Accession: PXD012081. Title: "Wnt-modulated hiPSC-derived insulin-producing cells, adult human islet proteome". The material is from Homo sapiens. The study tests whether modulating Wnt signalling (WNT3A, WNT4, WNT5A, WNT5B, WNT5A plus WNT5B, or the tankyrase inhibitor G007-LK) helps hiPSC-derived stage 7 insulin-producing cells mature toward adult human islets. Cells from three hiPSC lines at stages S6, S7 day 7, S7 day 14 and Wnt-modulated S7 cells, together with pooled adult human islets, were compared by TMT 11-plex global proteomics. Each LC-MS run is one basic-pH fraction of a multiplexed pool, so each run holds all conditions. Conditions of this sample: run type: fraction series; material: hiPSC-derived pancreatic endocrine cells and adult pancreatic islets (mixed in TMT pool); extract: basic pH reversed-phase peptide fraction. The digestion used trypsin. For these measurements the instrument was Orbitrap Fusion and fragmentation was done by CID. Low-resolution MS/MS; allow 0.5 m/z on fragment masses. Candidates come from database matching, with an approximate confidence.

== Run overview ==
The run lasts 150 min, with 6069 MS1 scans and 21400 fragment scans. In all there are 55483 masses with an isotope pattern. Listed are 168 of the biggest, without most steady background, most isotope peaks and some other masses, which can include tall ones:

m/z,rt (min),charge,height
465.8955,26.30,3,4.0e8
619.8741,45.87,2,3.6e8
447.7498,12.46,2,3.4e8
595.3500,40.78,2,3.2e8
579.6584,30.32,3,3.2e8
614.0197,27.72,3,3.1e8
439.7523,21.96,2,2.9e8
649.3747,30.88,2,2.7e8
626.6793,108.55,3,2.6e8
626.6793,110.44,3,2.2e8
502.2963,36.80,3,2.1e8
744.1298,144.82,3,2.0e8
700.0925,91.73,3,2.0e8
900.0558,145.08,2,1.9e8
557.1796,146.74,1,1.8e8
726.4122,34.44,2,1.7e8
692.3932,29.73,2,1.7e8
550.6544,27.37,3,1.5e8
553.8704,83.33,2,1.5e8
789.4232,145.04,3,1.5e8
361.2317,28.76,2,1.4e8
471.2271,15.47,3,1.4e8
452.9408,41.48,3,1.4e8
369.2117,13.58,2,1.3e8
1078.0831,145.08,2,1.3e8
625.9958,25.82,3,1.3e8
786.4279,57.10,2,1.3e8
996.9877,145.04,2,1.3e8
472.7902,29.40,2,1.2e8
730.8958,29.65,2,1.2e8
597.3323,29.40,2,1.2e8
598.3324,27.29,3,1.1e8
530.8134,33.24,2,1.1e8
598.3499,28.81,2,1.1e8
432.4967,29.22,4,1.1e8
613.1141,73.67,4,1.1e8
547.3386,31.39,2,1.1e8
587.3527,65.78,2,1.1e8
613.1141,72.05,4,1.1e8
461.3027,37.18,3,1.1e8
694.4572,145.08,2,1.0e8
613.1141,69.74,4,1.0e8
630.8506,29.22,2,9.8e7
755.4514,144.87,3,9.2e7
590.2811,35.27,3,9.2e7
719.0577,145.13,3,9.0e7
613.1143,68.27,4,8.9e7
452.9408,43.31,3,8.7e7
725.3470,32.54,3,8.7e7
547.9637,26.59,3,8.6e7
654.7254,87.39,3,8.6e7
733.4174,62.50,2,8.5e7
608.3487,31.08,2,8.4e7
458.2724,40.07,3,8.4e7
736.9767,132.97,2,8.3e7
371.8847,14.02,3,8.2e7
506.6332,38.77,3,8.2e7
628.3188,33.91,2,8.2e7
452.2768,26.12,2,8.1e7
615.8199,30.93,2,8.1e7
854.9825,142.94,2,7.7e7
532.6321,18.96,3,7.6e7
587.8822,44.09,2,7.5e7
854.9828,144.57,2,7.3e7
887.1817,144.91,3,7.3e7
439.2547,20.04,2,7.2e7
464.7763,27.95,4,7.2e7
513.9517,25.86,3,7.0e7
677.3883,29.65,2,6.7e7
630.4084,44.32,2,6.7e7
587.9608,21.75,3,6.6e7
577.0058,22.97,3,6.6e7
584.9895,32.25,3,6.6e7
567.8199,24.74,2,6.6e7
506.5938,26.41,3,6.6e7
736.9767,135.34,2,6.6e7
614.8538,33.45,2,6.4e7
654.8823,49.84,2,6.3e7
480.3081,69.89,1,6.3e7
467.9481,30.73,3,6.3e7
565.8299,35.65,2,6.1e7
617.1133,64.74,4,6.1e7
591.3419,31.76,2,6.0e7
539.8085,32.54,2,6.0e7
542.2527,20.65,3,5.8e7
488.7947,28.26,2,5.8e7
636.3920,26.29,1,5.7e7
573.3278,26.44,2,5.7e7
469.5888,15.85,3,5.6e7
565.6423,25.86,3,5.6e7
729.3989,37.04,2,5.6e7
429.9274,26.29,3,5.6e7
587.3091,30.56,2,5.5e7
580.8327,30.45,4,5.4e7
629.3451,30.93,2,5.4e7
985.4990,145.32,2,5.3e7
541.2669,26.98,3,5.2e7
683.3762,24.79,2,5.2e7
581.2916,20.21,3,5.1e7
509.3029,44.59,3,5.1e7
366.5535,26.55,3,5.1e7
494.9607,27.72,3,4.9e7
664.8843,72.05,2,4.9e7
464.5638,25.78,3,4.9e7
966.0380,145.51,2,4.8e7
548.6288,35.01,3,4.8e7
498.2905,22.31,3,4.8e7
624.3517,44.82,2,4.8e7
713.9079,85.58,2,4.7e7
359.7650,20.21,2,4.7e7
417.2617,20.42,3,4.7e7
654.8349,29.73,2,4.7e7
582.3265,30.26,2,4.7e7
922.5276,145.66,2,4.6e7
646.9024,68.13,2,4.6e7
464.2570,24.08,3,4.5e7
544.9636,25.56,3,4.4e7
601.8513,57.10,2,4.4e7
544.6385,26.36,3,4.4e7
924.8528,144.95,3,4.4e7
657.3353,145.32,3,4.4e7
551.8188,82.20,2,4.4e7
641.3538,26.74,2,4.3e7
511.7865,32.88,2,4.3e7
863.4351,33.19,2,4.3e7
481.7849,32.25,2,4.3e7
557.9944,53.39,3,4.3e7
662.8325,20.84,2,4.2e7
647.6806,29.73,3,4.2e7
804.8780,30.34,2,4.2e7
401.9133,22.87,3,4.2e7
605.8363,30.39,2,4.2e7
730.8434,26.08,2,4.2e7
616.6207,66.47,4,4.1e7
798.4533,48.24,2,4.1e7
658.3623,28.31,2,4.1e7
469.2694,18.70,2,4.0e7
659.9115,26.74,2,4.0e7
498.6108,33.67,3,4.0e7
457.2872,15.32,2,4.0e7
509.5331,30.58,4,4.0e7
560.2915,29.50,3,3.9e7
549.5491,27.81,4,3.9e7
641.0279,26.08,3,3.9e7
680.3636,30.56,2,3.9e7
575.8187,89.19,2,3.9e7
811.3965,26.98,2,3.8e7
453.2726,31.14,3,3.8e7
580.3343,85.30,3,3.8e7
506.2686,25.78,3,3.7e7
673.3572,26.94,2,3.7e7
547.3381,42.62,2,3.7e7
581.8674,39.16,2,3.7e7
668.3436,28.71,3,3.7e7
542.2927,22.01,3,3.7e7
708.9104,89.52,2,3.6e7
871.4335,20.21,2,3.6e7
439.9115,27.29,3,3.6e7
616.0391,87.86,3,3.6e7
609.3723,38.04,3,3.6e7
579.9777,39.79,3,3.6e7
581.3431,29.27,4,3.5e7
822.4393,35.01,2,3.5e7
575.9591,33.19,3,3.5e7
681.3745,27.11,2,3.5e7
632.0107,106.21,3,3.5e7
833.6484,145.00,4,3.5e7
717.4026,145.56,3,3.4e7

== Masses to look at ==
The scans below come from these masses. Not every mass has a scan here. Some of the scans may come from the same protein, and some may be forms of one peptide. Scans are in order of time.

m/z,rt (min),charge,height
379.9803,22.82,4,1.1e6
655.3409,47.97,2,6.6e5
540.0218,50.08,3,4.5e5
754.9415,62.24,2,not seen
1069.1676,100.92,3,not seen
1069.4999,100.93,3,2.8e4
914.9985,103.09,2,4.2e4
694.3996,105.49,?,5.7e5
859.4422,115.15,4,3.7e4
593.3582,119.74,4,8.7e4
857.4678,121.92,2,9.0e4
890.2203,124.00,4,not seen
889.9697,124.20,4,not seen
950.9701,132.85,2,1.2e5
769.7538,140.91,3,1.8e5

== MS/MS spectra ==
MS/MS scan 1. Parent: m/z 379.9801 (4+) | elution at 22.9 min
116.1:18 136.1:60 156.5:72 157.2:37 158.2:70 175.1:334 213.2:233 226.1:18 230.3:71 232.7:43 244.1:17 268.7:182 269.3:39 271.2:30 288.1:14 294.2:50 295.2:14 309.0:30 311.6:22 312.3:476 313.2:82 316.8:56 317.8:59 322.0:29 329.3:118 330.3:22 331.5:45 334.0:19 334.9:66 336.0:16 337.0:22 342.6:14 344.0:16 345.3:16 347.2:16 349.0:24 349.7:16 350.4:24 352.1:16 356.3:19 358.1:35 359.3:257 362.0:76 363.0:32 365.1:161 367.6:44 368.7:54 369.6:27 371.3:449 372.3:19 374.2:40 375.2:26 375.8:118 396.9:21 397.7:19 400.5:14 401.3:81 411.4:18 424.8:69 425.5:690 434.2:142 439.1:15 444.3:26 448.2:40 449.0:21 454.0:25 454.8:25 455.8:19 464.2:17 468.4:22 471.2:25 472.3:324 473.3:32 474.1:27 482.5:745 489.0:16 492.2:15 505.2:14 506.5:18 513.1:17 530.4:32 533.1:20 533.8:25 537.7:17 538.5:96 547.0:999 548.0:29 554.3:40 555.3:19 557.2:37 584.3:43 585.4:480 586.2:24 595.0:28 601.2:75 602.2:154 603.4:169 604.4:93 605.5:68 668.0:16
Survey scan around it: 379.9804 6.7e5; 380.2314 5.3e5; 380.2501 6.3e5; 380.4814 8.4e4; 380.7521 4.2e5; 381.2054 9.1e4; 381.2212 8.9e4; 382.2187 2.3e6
First choice: (+229.16)-VYK(+229.16)NELHR
P(correct): 99%
Source protein: Mitofusin-2 (MFN2, O95140)
Explained peaks: y1 +R (175.1) | y2 +H (312.3) | y3(2+) +L (213.2) | y4 +E (554.3) | b1 +(+229.16)-V (329.3) | b4(2+) +YK(+229.16)N (482.5) | b5(2+) +E (547.0) | b6(2+) +L (603.4) | y3 or b3(2+) (425.5) | parent-H2O(4+) (375.8) | imm Y (136.1) | y4 13C (555.3)

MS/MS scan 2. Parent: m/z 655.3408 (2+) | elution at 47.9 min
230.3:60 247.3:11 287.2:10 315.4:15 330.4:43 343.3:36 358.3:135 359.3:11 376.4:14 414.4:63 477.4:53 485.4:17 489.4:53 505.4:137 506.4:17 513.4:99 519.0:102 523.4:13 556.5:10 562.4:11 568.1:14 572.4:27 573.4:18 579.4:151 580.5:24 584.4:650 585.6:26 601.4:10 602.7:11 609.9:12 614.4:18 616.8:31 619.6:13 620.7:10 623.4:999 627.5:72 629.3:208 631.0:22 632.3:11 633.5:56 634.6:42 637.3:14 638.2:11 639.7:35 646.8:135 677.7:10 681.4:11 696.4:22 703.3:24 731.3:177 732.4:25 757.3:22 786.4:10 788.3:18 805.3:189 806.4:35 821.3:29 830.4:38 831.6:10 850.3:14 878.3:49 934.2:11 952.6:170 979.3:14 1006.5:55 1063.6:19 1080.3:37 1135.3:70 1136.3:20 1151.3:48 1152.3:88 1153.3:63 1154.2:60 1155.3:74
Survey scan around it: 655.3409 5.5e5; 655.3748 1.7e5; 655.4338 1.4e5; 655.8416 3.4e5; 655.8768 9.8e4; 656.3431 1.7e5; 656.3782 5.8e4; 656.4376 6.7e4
First choice: (+229.16)-QFPEFQER
P(correct): 99%
Source protein: Nucleolar protein 4-like (NOL4L, Q96MY1)
Explained peaks: y4 (579.4) | y6 +PE (805.3) | y7 +F (952.6) | b1 +(+229.16)-Q (358.3) | b2 +F (505.4) | b4 +PE (731.3) | b5 +F (878.3) | b6 +Q (1006.5) | b3-H2O (584.4) | a1 (330.4) | a2 (477.4) | a4 (703.3) | b1 13C (359.3) | b2 13C (506.4) | y4 13C (580.5) | b4 13C (732.4) | y6 13C (806.4)

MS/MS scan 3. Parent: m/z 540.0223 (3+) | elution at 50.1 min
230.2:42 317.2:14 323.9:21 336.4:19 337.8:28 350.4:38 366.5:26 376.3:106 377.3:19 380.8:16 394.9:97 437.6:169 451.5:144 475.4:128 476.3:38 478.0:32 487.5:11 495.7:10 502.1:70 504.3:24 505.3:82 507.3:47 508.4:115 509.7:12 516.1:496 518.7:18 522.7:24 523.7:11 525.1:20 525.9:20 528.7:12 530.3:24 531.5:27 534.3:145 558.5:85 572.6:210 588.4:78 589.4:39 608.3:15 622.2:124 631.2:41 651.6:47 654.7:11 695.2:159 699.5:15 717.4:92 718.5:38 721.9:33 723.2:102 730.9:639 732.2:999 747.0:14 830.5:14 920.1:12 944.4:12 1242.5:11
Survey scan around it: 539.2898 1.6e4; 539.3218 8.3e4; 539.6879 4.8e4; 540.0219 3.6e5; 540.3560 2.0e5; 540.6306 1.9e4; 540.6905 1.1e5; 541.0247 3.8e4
First choice: (+229.16)-SK(+229.16)GGIEIVK(+229.16)
P(correct): 99%
Source protein: Serine/threonine-protein kinase PRP4 homolog (PRP4K, Q13523)
Explained peaks: y1 +K(+229.16) (376.3) | y2 +V (475.4) | y3 +I (588.4) | y4 +E (717.4) | y8(2+) (651.6) | b2(2+) +(+229.16)-SK(+229.16) (337.8) | b3(2+) +G (366.5) | b4(2+) +G (394.9) | b5(2+) +I (451.5) | b6(2+) +E (516.1) | b7(2+) +I (572.6) | b8(2+) +V (622.2) | y4-H2O(2+) (350.4) | parent-H2O(3+) (534.3) | y1 13C (377.3) | y2 13C (476.3) | y3 13C (589.4) | y4 13C (718.5)

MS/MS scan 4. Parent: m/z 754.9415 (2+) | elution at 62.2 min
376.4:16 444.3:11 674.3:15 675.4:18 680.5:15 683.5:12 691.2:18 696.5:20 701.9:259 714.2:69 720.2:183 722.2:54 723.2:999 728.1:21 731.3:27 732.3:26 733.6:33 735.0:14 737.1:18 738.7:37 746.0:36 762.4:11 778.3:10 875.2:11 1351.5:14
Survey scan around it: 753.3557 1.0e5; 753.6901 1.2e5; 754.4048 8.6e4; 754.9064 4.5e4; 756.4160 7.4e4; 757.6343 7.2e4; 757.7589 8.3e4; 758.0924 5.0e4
First choice: (+229.16)-M(+15.99)QEISSLVK(+229.16)
P(correct): 90%
Source protein: Serine-protein kinase ATM (ATM, Q13315)
Explained peaks: parent-H2O(2+) (746.0)

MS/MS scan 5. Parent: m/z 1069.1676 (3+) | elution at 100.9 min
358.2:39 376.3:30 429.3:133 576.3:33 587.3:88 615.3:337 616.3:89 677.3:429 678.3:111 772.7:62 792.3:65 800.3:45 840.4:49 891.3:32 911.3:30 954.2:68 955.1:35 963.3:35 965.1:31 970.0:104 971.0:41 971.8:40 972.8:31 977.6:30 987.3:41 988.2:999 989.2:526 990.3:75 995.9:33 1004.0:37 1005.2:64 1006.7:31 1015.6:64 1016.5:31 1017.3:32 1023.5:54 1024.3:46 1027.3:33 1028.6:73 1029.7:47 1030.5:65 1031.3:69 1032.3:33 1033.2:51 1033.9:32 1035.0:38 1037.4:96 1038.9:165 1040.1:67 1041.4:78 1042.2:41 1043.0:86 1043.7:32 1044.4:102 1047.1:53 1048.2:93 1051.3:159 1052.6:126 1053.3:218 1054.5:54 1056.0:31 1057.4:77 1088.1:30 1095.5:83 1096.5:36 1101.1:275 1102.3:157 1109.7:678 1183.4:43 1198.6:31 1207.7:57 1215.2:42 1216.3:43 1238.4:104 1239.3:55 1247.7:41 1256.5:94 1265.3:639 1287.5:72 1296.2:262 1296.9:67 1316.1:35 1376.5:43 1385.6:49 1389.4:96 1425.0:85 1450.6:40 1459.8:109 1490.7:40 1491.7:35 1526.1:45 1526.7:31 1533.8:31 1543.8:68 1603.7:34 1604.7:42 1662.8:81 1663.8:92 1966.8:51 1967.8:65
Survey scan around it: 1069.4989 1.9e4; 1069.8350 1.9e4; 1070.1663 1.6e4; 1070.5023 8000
First choice: (+229.16)-QAWPQNSSSC(+57.02)GTEGTFHLPVDTGTENR
P(correct): 99%
Source protein: Protein FAM168A (FAM168A, Q92567)
Explained peaks: y5 (576.3) | y6 +T (677.3) | y7 +D (792.3) | y8 +V (891.3) | y9 +P (988.2) | y11 +HL (1238.4) | y12 +F (1385.6) | y14 +GT (1543.8) | y18(2+) (995.9) | y22(2+) (1183.4) | y23(2+) +Q (1247.7) | y24(2+) +P (1296.2) | y25(2+) +W (1389.4) | y26(2+) +A (1425.0) | b1 +(+229.16)-Q (358.2) | b2 +A (429.3) | b3 +W (615.3) | b5 +PQ (840.4) | b7 +NS (1041.4) | b13 (1662.8) | b17(2+) (1053.3) | b18(2+) +L (1109.7) | b20(2+) +PV (1207.7) | b21(2+) +D (1265.3) | b7-H2O (1023.5) | a3 (587.3) | b17-NH3(2+) or b17-H2O(2+) (1044.4) | b21-NH3(2+) or b21-H2O(2+) (1256.5) | b3 13C (616.3) | y6 13C (678.3) | y9 13C (989.2) | b7 13C (1042.2) | y11 13C (1239.3) | b13 13C (1663.8)

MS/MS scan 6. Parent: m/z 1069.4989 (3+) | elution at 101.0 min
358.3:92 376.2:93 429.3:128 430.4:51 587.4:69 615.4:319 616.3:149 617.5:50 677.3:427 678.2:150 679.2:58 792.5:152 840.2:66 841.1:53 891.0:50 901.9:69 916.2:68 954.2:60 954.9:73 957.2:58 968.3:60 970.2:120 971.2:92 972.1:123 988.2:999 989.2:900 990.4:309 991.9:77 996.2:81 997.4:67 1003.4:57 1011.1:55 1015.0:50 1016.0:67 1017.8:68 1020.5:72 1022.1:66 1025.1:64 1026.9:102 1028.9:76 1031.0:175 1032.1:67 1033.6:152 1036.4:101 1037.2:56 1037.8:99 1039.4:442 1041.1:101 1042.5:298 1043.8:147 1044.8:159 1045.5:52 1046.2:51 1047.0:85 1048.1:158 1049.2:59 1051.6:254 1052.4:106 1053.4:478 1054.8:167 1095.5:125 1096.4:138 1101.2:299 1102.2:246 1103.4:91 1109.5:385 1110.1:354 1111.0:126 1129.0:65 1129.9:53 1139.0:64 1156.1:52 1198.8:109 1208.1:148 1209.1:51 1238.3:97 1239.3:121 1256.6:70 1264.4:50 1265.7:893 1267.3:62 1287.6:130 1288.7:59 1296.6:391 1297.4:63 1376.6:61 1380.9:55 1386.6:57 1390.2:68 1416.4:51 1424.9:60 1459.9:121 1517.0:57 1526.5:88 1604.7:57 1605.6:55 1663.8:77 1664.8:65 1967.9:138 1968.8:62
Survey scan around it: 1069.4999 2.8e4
Against scan 5, this peptide measures about 0.99 Da heavier. Shared peaks include scan 5's b18(2+), b20(2+), b21(2+), y6, y7, y9, y18(2+) and y24(2+).
First choice: (+229.16)-QAWPQN(+0.98)SSSC(+57.02)GTEGTFHLPVDTGTENR
P(correct): 70%
Other contenders: (+229.16)-QAWPQ(+0.98)NSSSC(+57.02)GTEGTFHLPVDTGTENR (confidence 20%)
Source protein: Protein FAM168A (FAM168A, Q92567)
Explained peaks (best match): y6 (677.3) | y7 +D (792.5) | y9 +PV (988.2) | y17(2+) (916.2) | y18(2+) +C(+57.02) (996.2) | y19(2+) +S (1039.4) | y24(2+) (1296.6) | b1 +(+229.16)-Q (358.3) | b2 +A (429.3) | b3 +W (615.4) | b7 (1042.5) | b10 +SSC(+57.02) (1376.6) | b13 +GTE (1663.8) | b17(2+) (1053.4) | b18(2+) +L (1110.1) | b20(2+) +PV (1208.1) | b21(2+) +D (1265.7) | b25(2+) (1459.9) | y24-H2O(2+) (1287.6) | b21-H2O(2+) (1256.6) | a3 (587.4) | y19-NH3(2+) or y19-H2O(2+) (1031.0) | b17-H2O(2+) or b17-NH3(2+) (1044.8) | b2 13C (430.4) | b3 13C (616.3) | y6 13C (678.2) | b13 13C (1664.8)

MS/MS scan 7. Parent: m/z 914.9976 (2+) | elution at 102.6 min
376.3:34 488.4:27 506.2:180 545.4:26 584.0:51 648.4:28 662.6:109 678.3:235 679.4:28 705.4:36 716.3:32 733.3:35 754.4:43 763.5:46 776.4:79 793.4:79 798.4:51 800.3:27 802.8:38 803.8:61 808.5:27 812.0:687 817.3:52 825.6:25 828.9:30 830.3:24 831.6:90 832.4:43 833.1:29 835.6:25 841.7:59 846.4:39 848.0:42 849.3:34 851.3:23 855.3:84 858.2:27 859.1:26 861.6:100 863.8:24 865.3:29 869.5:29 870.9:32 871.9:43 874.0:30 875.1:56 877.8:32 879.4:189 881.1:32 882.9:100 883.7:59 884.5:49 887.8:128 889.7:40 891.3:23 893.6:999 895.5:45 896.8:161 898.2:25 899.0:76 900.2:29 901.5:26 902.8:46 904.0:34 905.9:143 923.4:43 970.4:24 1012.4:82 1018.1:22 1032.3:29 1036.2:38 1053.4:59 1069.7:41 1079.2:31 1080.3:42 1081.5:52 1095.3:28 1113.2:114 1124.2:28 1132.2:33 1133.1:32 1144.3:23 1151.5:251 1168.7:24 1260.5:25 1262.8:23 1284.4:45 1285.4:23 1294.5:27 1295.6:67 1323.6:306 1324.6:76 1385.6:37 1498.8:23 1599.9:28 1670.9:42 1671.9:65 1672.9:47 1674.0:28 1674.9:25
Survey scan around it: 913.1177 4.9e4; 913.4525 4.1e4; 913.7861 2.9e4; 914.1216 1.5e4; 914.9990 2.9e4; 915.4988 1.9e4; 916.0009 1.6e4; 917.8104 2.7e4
First choice: (+229.16)-TLTC(+57.02)AFLDSGGTK(+229.16)
P(correct): 90%
Source protein: Serine-protein kinase ATM (ATM, Q13315)
Explained peaks: y1 +K(+229.16) (376.3) | y5 (678.3) | y6 +D (793.4) | y11 (1385.6) | y12 +L (1498.8) | b3 +(+229.16)-TLT (545.4) | b4 +C(+57.02) (705.4) | b6 +AF (923.4) | b8 +LD (1151.5) | b10 +SG (1295.6) | parent-H2O(2+) (905.9) | y5 13C (679.4)

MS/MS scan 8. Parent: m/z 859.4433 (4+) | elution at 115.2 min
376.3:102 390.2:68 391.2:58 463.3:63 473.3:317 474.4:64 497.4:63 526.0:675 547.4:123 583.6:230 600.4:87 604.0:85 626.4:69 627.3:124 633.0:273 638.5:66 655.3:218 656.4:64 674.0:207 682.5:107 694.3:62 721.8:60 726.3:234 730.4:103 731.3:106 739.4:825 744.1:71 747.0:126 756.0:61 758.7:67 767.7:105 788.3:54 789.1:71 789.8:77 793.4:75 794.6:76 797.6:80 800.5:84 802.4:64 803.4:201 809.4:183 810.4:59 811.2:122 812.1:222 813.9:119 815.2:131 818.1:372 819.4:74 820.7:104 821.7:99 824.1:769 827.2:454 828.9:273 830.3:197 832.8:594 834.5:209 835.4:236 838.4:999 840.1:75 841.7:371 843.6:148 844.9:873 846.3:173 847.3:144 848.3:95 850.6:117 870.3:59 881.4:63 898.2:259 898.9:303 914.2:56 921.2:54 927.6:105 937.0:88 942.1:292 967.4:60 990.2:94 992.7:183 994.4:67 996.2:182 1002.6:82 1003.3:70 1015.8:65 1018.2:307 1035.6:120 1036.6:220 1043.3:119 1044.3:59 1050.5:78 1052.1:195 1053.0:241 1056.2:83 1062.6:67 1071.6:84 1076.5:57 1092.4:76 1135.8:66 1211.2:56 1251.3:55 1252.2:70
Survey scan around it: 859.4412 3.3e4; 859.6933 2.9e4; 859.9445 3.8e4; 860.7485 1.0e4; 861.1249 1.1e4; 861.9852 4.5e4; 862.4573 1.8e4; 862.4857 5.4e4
First choice: (+229.16)-C(+57.02)PPAPEDPLSASTSGC(+57.02)QSVVDPGLRPGPK(+229.16)
P(correct): 99%
Source protein: TRIO and F-actin-binding protein (TRIOBP, Q9H2D6)
Explained peaks: y1 +K(+229.16) (376.3) | y2 +P (473.3) | y4 +PG (627.3) | y8(2+) (526.0) | y9(2+) +D (583.6) | y10(2+) +V (633.0) | y11(2+) +V (682.5) | y15(2+) (898.9) | y16(2+) +S (942.1) | y17(2+) +T (992.7) | y19(2+) +AS (1071.6) | y22(3+) +PLS (813.9) | b1 +(+229.16)-C(+57.02) (390.2) | b4 +PPA (655.3) | b6 +PE (881.4) | b14(2+) (820.7) | y2 13C (474.4) | b4 13C (656.4)

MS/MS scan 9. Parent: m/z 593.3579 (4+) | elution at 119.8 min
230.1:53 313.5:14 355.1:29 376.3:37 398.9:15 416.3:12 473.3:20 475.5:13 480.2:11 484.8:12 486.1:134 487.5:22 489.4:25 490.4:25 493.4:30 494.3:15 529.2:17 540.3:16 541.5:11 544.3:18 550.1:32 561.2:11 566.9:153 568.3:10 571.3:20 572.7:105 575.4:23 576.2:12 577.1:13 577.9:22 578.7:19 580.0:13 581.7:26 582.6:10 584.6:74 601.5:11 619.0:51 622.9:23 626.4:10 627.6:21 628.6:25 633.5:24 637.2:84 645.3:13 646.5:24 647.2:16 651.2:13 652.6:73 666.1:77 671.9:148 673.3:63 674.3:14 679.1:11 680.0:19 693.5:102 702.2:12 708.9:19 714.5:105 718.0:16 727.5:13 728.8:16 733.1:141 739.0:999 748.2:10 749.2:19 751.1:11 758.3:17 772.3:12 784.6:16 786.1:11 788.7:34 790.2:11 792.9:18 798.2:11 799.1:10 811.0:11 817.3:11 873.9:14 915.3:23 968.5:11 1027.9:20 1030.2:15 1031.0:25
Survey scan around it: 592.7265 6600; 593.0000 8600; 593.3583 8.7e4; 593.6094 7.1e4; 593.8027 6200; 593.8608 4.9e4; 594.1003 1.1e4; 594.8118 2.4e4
First choice: (+229.16)-WQELEK(+229.16)LPLRENK(+229.16)
P(correct): 99%
Source protein: TRIO and F-actin-binding protein (TRIOBP, Q9H2D6)
Explained peaks: y1 +K(+229.16) (376.3) | y2 +N (490.4) | y6(2+) (493.4) | y7(2+) +L (550.1) | y8(3+) +K(+229.16) (486.1) | y10(3+) +LE (566.9) | b3 +(+229.16)-WQE (673.3) | b5 +LE (915.3) | b6(2+) +K(+229.16) (637.2) | b7(2+) +L (693.5) | b8-H2O(2+) (733.1) | b3 13C (674.3)

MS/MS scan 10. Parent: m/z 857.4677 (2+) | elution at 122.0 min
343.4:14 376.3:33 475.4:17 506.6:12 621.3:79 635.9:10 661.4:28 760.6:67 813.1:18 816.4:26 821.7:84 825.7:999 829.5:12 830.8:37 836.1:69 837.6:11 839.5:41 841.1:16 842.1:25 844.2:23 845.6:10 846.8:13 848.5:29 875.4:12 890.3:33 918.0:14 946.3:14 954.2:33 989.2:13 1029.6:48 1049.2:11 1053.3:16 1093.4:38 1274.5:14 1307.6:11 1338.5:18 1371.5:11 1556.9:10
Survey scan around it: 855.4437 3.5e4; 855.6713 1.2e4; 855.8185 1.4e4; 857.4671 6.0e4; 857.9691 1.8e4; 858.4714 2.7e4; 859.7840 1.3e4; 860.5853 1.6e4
First choice: (+229.16)-LYDM(+15.99)ADVWVK(+229.16)
P(correct): 99%
Source protein: Exocyst complex component 4 (EXOC4, Q96A65)
Explained peaks: y1 +K(+229.16) (376.3) | y3 +WV (661.4) | y4 +V (760.6) | y7 +M(+15.99)AD (1093.4) | b3 +(+229.16)-LYD (621.3) | b5 +M(+15.99)A (839.5) | b6 +D (954.2) | b5-H2O (821.7) | parent-H2O(2+) (848.5)

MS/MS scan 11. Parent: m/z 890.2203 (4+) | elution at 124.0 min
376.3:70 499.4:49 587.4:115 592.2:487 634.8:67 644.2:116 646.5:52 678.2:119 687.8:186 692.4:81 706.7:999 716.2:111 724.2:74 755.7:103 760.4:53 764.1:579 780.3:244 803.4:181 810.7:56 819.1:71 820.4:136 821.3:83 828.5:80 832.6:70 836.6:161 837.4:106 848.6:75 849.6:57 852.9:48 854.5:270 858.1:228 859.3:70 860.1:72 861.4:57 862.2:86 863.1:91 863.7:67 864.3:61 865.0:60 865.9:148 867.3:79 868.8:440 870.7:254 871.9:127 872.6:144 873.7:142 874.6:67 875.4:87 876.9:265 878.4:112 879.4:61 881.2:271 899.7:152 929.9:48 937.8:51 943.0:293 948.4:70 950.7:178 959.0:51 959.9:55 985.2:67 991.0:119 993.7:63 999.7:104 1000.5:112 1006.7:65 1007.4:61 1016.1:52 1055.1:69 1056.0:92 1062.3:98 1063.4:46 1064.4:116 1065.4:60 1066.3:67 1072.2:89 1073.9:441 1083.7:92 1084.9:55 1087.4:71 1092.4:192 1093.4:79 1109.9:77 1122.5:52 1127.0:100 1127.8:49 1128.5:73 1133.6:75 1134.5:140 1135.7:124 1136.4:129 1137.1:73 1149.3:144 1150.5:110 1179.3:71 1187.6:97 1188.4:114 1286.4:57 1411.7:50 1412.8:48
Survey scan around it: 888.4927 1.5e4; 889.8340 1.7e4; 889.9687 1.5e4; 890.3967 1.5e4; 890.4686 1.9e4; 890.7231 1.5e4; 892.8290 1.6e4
First choice: (+229.16)-IGVFNTSGGSHSGQNSGTLN(+0.98)GGDVINLRPNK(+229.16) picked at isotope +1
P(correct): 80%
Other contenders: (+229.16)-IGVFN(+0.98)TSGGSHSGQNSGTLNGGDVINLRPNK(+229.16) picked at isotope +1 (confidence 5%)
Source protein: Ras-related protein Rab-23 (RAB23, Q9ULC3)
Explained peaks (best match): y1 +K(+229.16) (376.3) | y3 +PN (587.4) | y7 (1083.7) | y8(2+) +V (592.2) | y11 +GGD (1411.7) | y11(2+) (706.7) | y12(2+) +N(+0.98) (764.1) | y13(2+) +L (820.4) | y16(2+) +SGT (943.0) | y17(2+) +N (1000.5) | y20(2+) +SGQ (1136.4) | b3 +(+229.16)-IGV (499.4) | b4 +F (646.5) | b5 +N (760.4) | b6 +T (861.4) | b13(2+) (716.2) | b19(2+) (1016.1) | b20(2+) +N(+0.98) (1073.9) | b23(2+) +GGD (1188.4) | b18-H2O(2+) (950.7) | y15(2+) or y25(3+) (899.7) | b28(3+) or y17-H2O(2+) (991.0) | y18(2+) or b20-H2O(2+) (1064.4) | y7 13C (1084.9)

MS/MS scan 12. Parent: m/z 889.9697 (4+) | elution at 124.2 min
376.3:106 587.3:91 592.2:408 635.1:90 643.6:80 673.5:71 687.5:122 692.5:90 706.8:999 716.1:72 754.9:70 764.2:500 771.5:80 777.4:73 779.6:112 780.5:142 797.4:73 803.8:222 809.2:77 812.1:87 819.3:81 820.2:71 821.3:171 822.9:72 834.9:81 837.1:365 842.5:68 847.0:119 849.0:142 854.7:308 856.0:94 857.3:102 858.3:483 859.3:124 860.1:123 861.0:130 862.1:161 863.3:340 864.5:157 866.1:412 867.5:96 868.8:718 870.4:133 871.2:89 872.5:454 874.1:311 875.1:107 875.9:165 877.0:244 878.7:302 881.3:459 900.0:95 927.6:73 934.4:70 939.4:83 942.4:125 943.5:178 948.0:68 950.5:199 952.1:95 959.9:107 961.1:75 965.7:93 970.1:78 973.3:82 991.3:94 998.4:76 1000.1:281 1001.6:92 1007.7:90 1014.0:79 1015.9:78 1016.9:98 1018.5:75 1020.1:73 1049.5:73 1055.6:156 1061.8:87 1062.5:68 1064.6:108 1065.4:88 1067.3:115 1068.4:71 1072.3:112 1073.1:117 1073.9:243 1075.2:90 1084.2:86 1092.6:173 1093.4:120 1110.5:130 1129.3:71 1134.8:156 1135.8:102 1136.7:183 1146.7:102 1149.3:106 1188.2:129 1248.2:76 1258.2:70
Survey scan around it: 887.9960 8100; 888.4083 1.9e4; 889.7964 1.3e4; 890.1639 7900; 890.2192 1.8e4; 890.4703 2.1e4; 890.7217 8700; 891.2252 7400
First choice: (+229.16)-IGVFNTSGGSHSGQNSGTLN(+0.98)GGDVINLRPNK(+229.16)
P(correct): 50%
Other contenders: (+229.16)-IGVFNTSGGSHSGQN(+0.98)SGTLNGGDVINLRPNK(+229.16) (confidence 35%)
Source protein: Ras-related protein Rab-23 (RAB23, Q9ULC3)
Explained peaks (best match): y1 +K(+229.16) (376.3) | y3 +PN (587.3) | y8(2+) (592.2) | y12(2+) (764.2) | y17(2+) (1000.1) | y19(2+) +GQ (1092.6) | y22(2+) +SHS (1248.2) | b9 (1062.5) | b12(2+) +SHS (687.5) | b15(2+) +GQN (837.1) | b19(2+) (1015.9) | b23(2+) (1188.2) | y18(2+) or b20-H2O(2+) (1064.6)

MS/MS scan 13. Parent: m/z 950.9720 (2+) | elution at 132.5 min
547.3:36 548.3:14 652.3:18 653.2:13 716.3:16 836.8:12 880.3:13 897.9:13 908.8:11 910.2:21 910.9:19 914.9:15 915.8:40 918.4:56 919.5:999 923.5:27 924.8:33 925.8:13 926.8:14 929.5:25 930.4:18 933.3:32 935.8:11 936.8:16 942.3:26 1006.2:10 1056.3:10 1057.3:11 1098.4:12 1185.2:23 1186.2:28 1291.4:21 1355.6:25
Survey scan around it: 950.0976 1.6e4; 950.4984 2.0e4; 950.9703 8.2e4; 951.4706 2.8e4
First choice: (+229.16)-DSDFSFQEPIM(+15.99)ALR
P(correct): 60%
Source protein: Serine-protein kinase ATM (ATM, Q13315), if the peptide is right
Explained peaks: b3 +(+229.16)-DSD (547.3) | b8 (1185.2) | b6-H2O (910.2) | b3 13C (548.3)

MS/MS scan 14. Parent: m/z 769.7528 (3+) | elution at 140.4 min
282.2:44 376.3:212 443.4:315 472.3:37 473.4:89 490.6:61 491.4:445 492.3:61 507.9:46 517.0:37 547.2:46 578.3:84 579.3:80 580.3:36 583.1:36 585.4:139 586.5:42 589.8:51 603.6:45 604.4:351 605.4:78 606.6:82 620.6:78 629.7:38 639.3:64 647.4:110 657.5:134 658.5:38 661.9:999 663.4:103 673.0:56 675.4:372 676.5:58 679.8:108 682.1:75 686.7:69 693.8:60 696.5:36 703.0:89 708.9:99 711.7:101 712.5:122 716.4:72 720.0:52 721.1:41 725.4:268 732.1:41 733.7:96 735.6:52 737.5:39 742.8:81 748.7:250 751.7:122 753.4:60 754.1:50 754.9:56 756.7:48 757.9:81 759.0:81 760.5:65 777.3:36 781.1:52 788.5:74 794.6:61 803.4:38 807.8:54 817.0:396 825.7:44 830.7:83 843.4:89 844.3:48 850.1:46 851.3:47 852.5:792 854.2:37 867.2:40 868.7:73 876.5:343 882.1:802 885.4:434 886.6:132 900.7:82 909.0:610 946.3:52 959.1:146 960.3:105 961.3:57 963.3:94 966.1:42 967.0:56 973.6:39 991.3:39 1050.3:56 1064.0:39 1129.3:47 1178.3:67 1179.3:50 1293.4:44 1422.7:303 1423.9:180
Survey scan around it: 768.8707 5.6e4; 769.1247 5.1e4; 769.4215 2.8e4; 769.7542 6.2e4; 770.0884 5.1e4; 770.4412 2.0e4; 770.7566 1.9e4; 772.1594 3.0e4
First choice: (+229.16)-LEIYQSSQDEPIALDK(+229.16)
P(correct): 99%
Source protein: Nucleolar protein 4-like (NOL4L, Q96MY1)
Explained peaks: y1 +K(+229.16) (376.3) | y2 +D (491.4) | y3 +L (604.4) | y4 +A (675.4) | y5 +I (788.5) | y6 +P (885.4) | y6(2+) (443.4) | y10(2+) (673.0) | y11(2+) +S (716.4) | b2 +(+229.16)-LE (472.3) | b3 +I (585.4) | b5 +YQ (876.5) | b8(2+) +SSQ (589.8) | b9(2+) +D (647.4) | b10 +E (1422.7) | b11(2+) +P (760.5) | b12(2+) +I (817.0) | b13(2+) +A (852.5) | b14(2+) +L (909.0) | y4-H2O (657.5) | b10-H2O(2+) (703.0) | b11-H2O(2+) (751.7) | b13-H2O(2+) (843.4) | y2 13C (492.3) | y3 13C (605.4) | y4 13C (676.5)

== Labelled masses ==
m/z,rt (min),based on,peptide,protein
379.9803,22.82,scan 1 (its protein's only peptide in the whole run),(+229.16)-VYK(+229.16)NELHR,MFN2 (rests on one peptide)
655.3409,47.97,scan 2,(+229.16)-QFPEFQER,NOL4L
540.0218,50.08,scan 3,(+229.16)-SK(+229.16)GGIEIVK(+229.16),PRP4K
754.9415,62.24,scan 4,(+229.16)-M(+15.99)QEISSLVK(+229.16),ATM
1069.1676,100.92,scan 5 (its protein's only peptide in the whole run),(+229.16)-QAWPQNSSSC(+57.02)GTEGTFHLPVDTGTENR,FAM168A (rests on one peptide)
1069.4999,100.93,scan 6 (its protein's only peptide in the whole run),(+229.16)-QAWPQN(+0.98)SSSC(+57.02)GTEGTFHLPVDTGTENR (site uncertain),FAM168A (rests on one peptide)
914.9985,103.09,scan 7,(+229.16)-TLTC(+57.02)AFLDSGGTK(+229.16),ATM
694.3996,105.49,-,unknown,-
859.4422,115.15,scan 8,(+229.16)-C(+57.02)PPAPEDPLSASTSGC(+57.02)QSVVDPGLRPGPK(+229.16),TRIOBP
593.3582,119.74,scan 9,(+229.16)-WQELEK(+229.16)LPLRENK(+229.16),TRIOBP
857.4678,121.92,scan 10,(+229.16)-LYDM(+15.99)ADVWVK(+229.16),EXOC4
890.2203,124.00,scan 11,(+229.16)-IGVFNTSGGSHSGQNSGTLN(+0.98)GGDVINLRPNK(+229.16) picked at isotope +1 (uncertain),RAB23
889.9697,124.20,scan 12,(+229.16)-IGVFNTSGGSHSGQNSGTLN(+0.98)GGDVINLRPNK(+229.16) (site uncertain),RAB23
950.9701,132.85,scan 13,(+229.16)-DSDFSFQEPIM(+15.99)ALR (uncertain),"ATM, if the peptide is right"
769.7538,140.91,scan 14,(+229.16)-LEIYQSSQDEPIALDK(+229.16),NOL4L

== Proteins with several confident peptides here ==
- Scans 2 and 14: 2 peptides of Nucleolar protein 4-like (NOL4L, Q96MY1). These scans cover residues 226-233 and 289-304 of its 436 residues.
- Scans 4 and 7: 2 peptides of Serine-protein kinase ATM (ATM, Q13315). These scans cover residues 94-102 and 1808-1820 of its 3056 residues. Scan 13 may belong here too.
- Scans 8 and 9: 2 peptides of TRIO and F-actin-binding protein (TRIOBP, Q9H2D6). These scans cover residues 56-84 and 2030-2042 of its 2365 residues.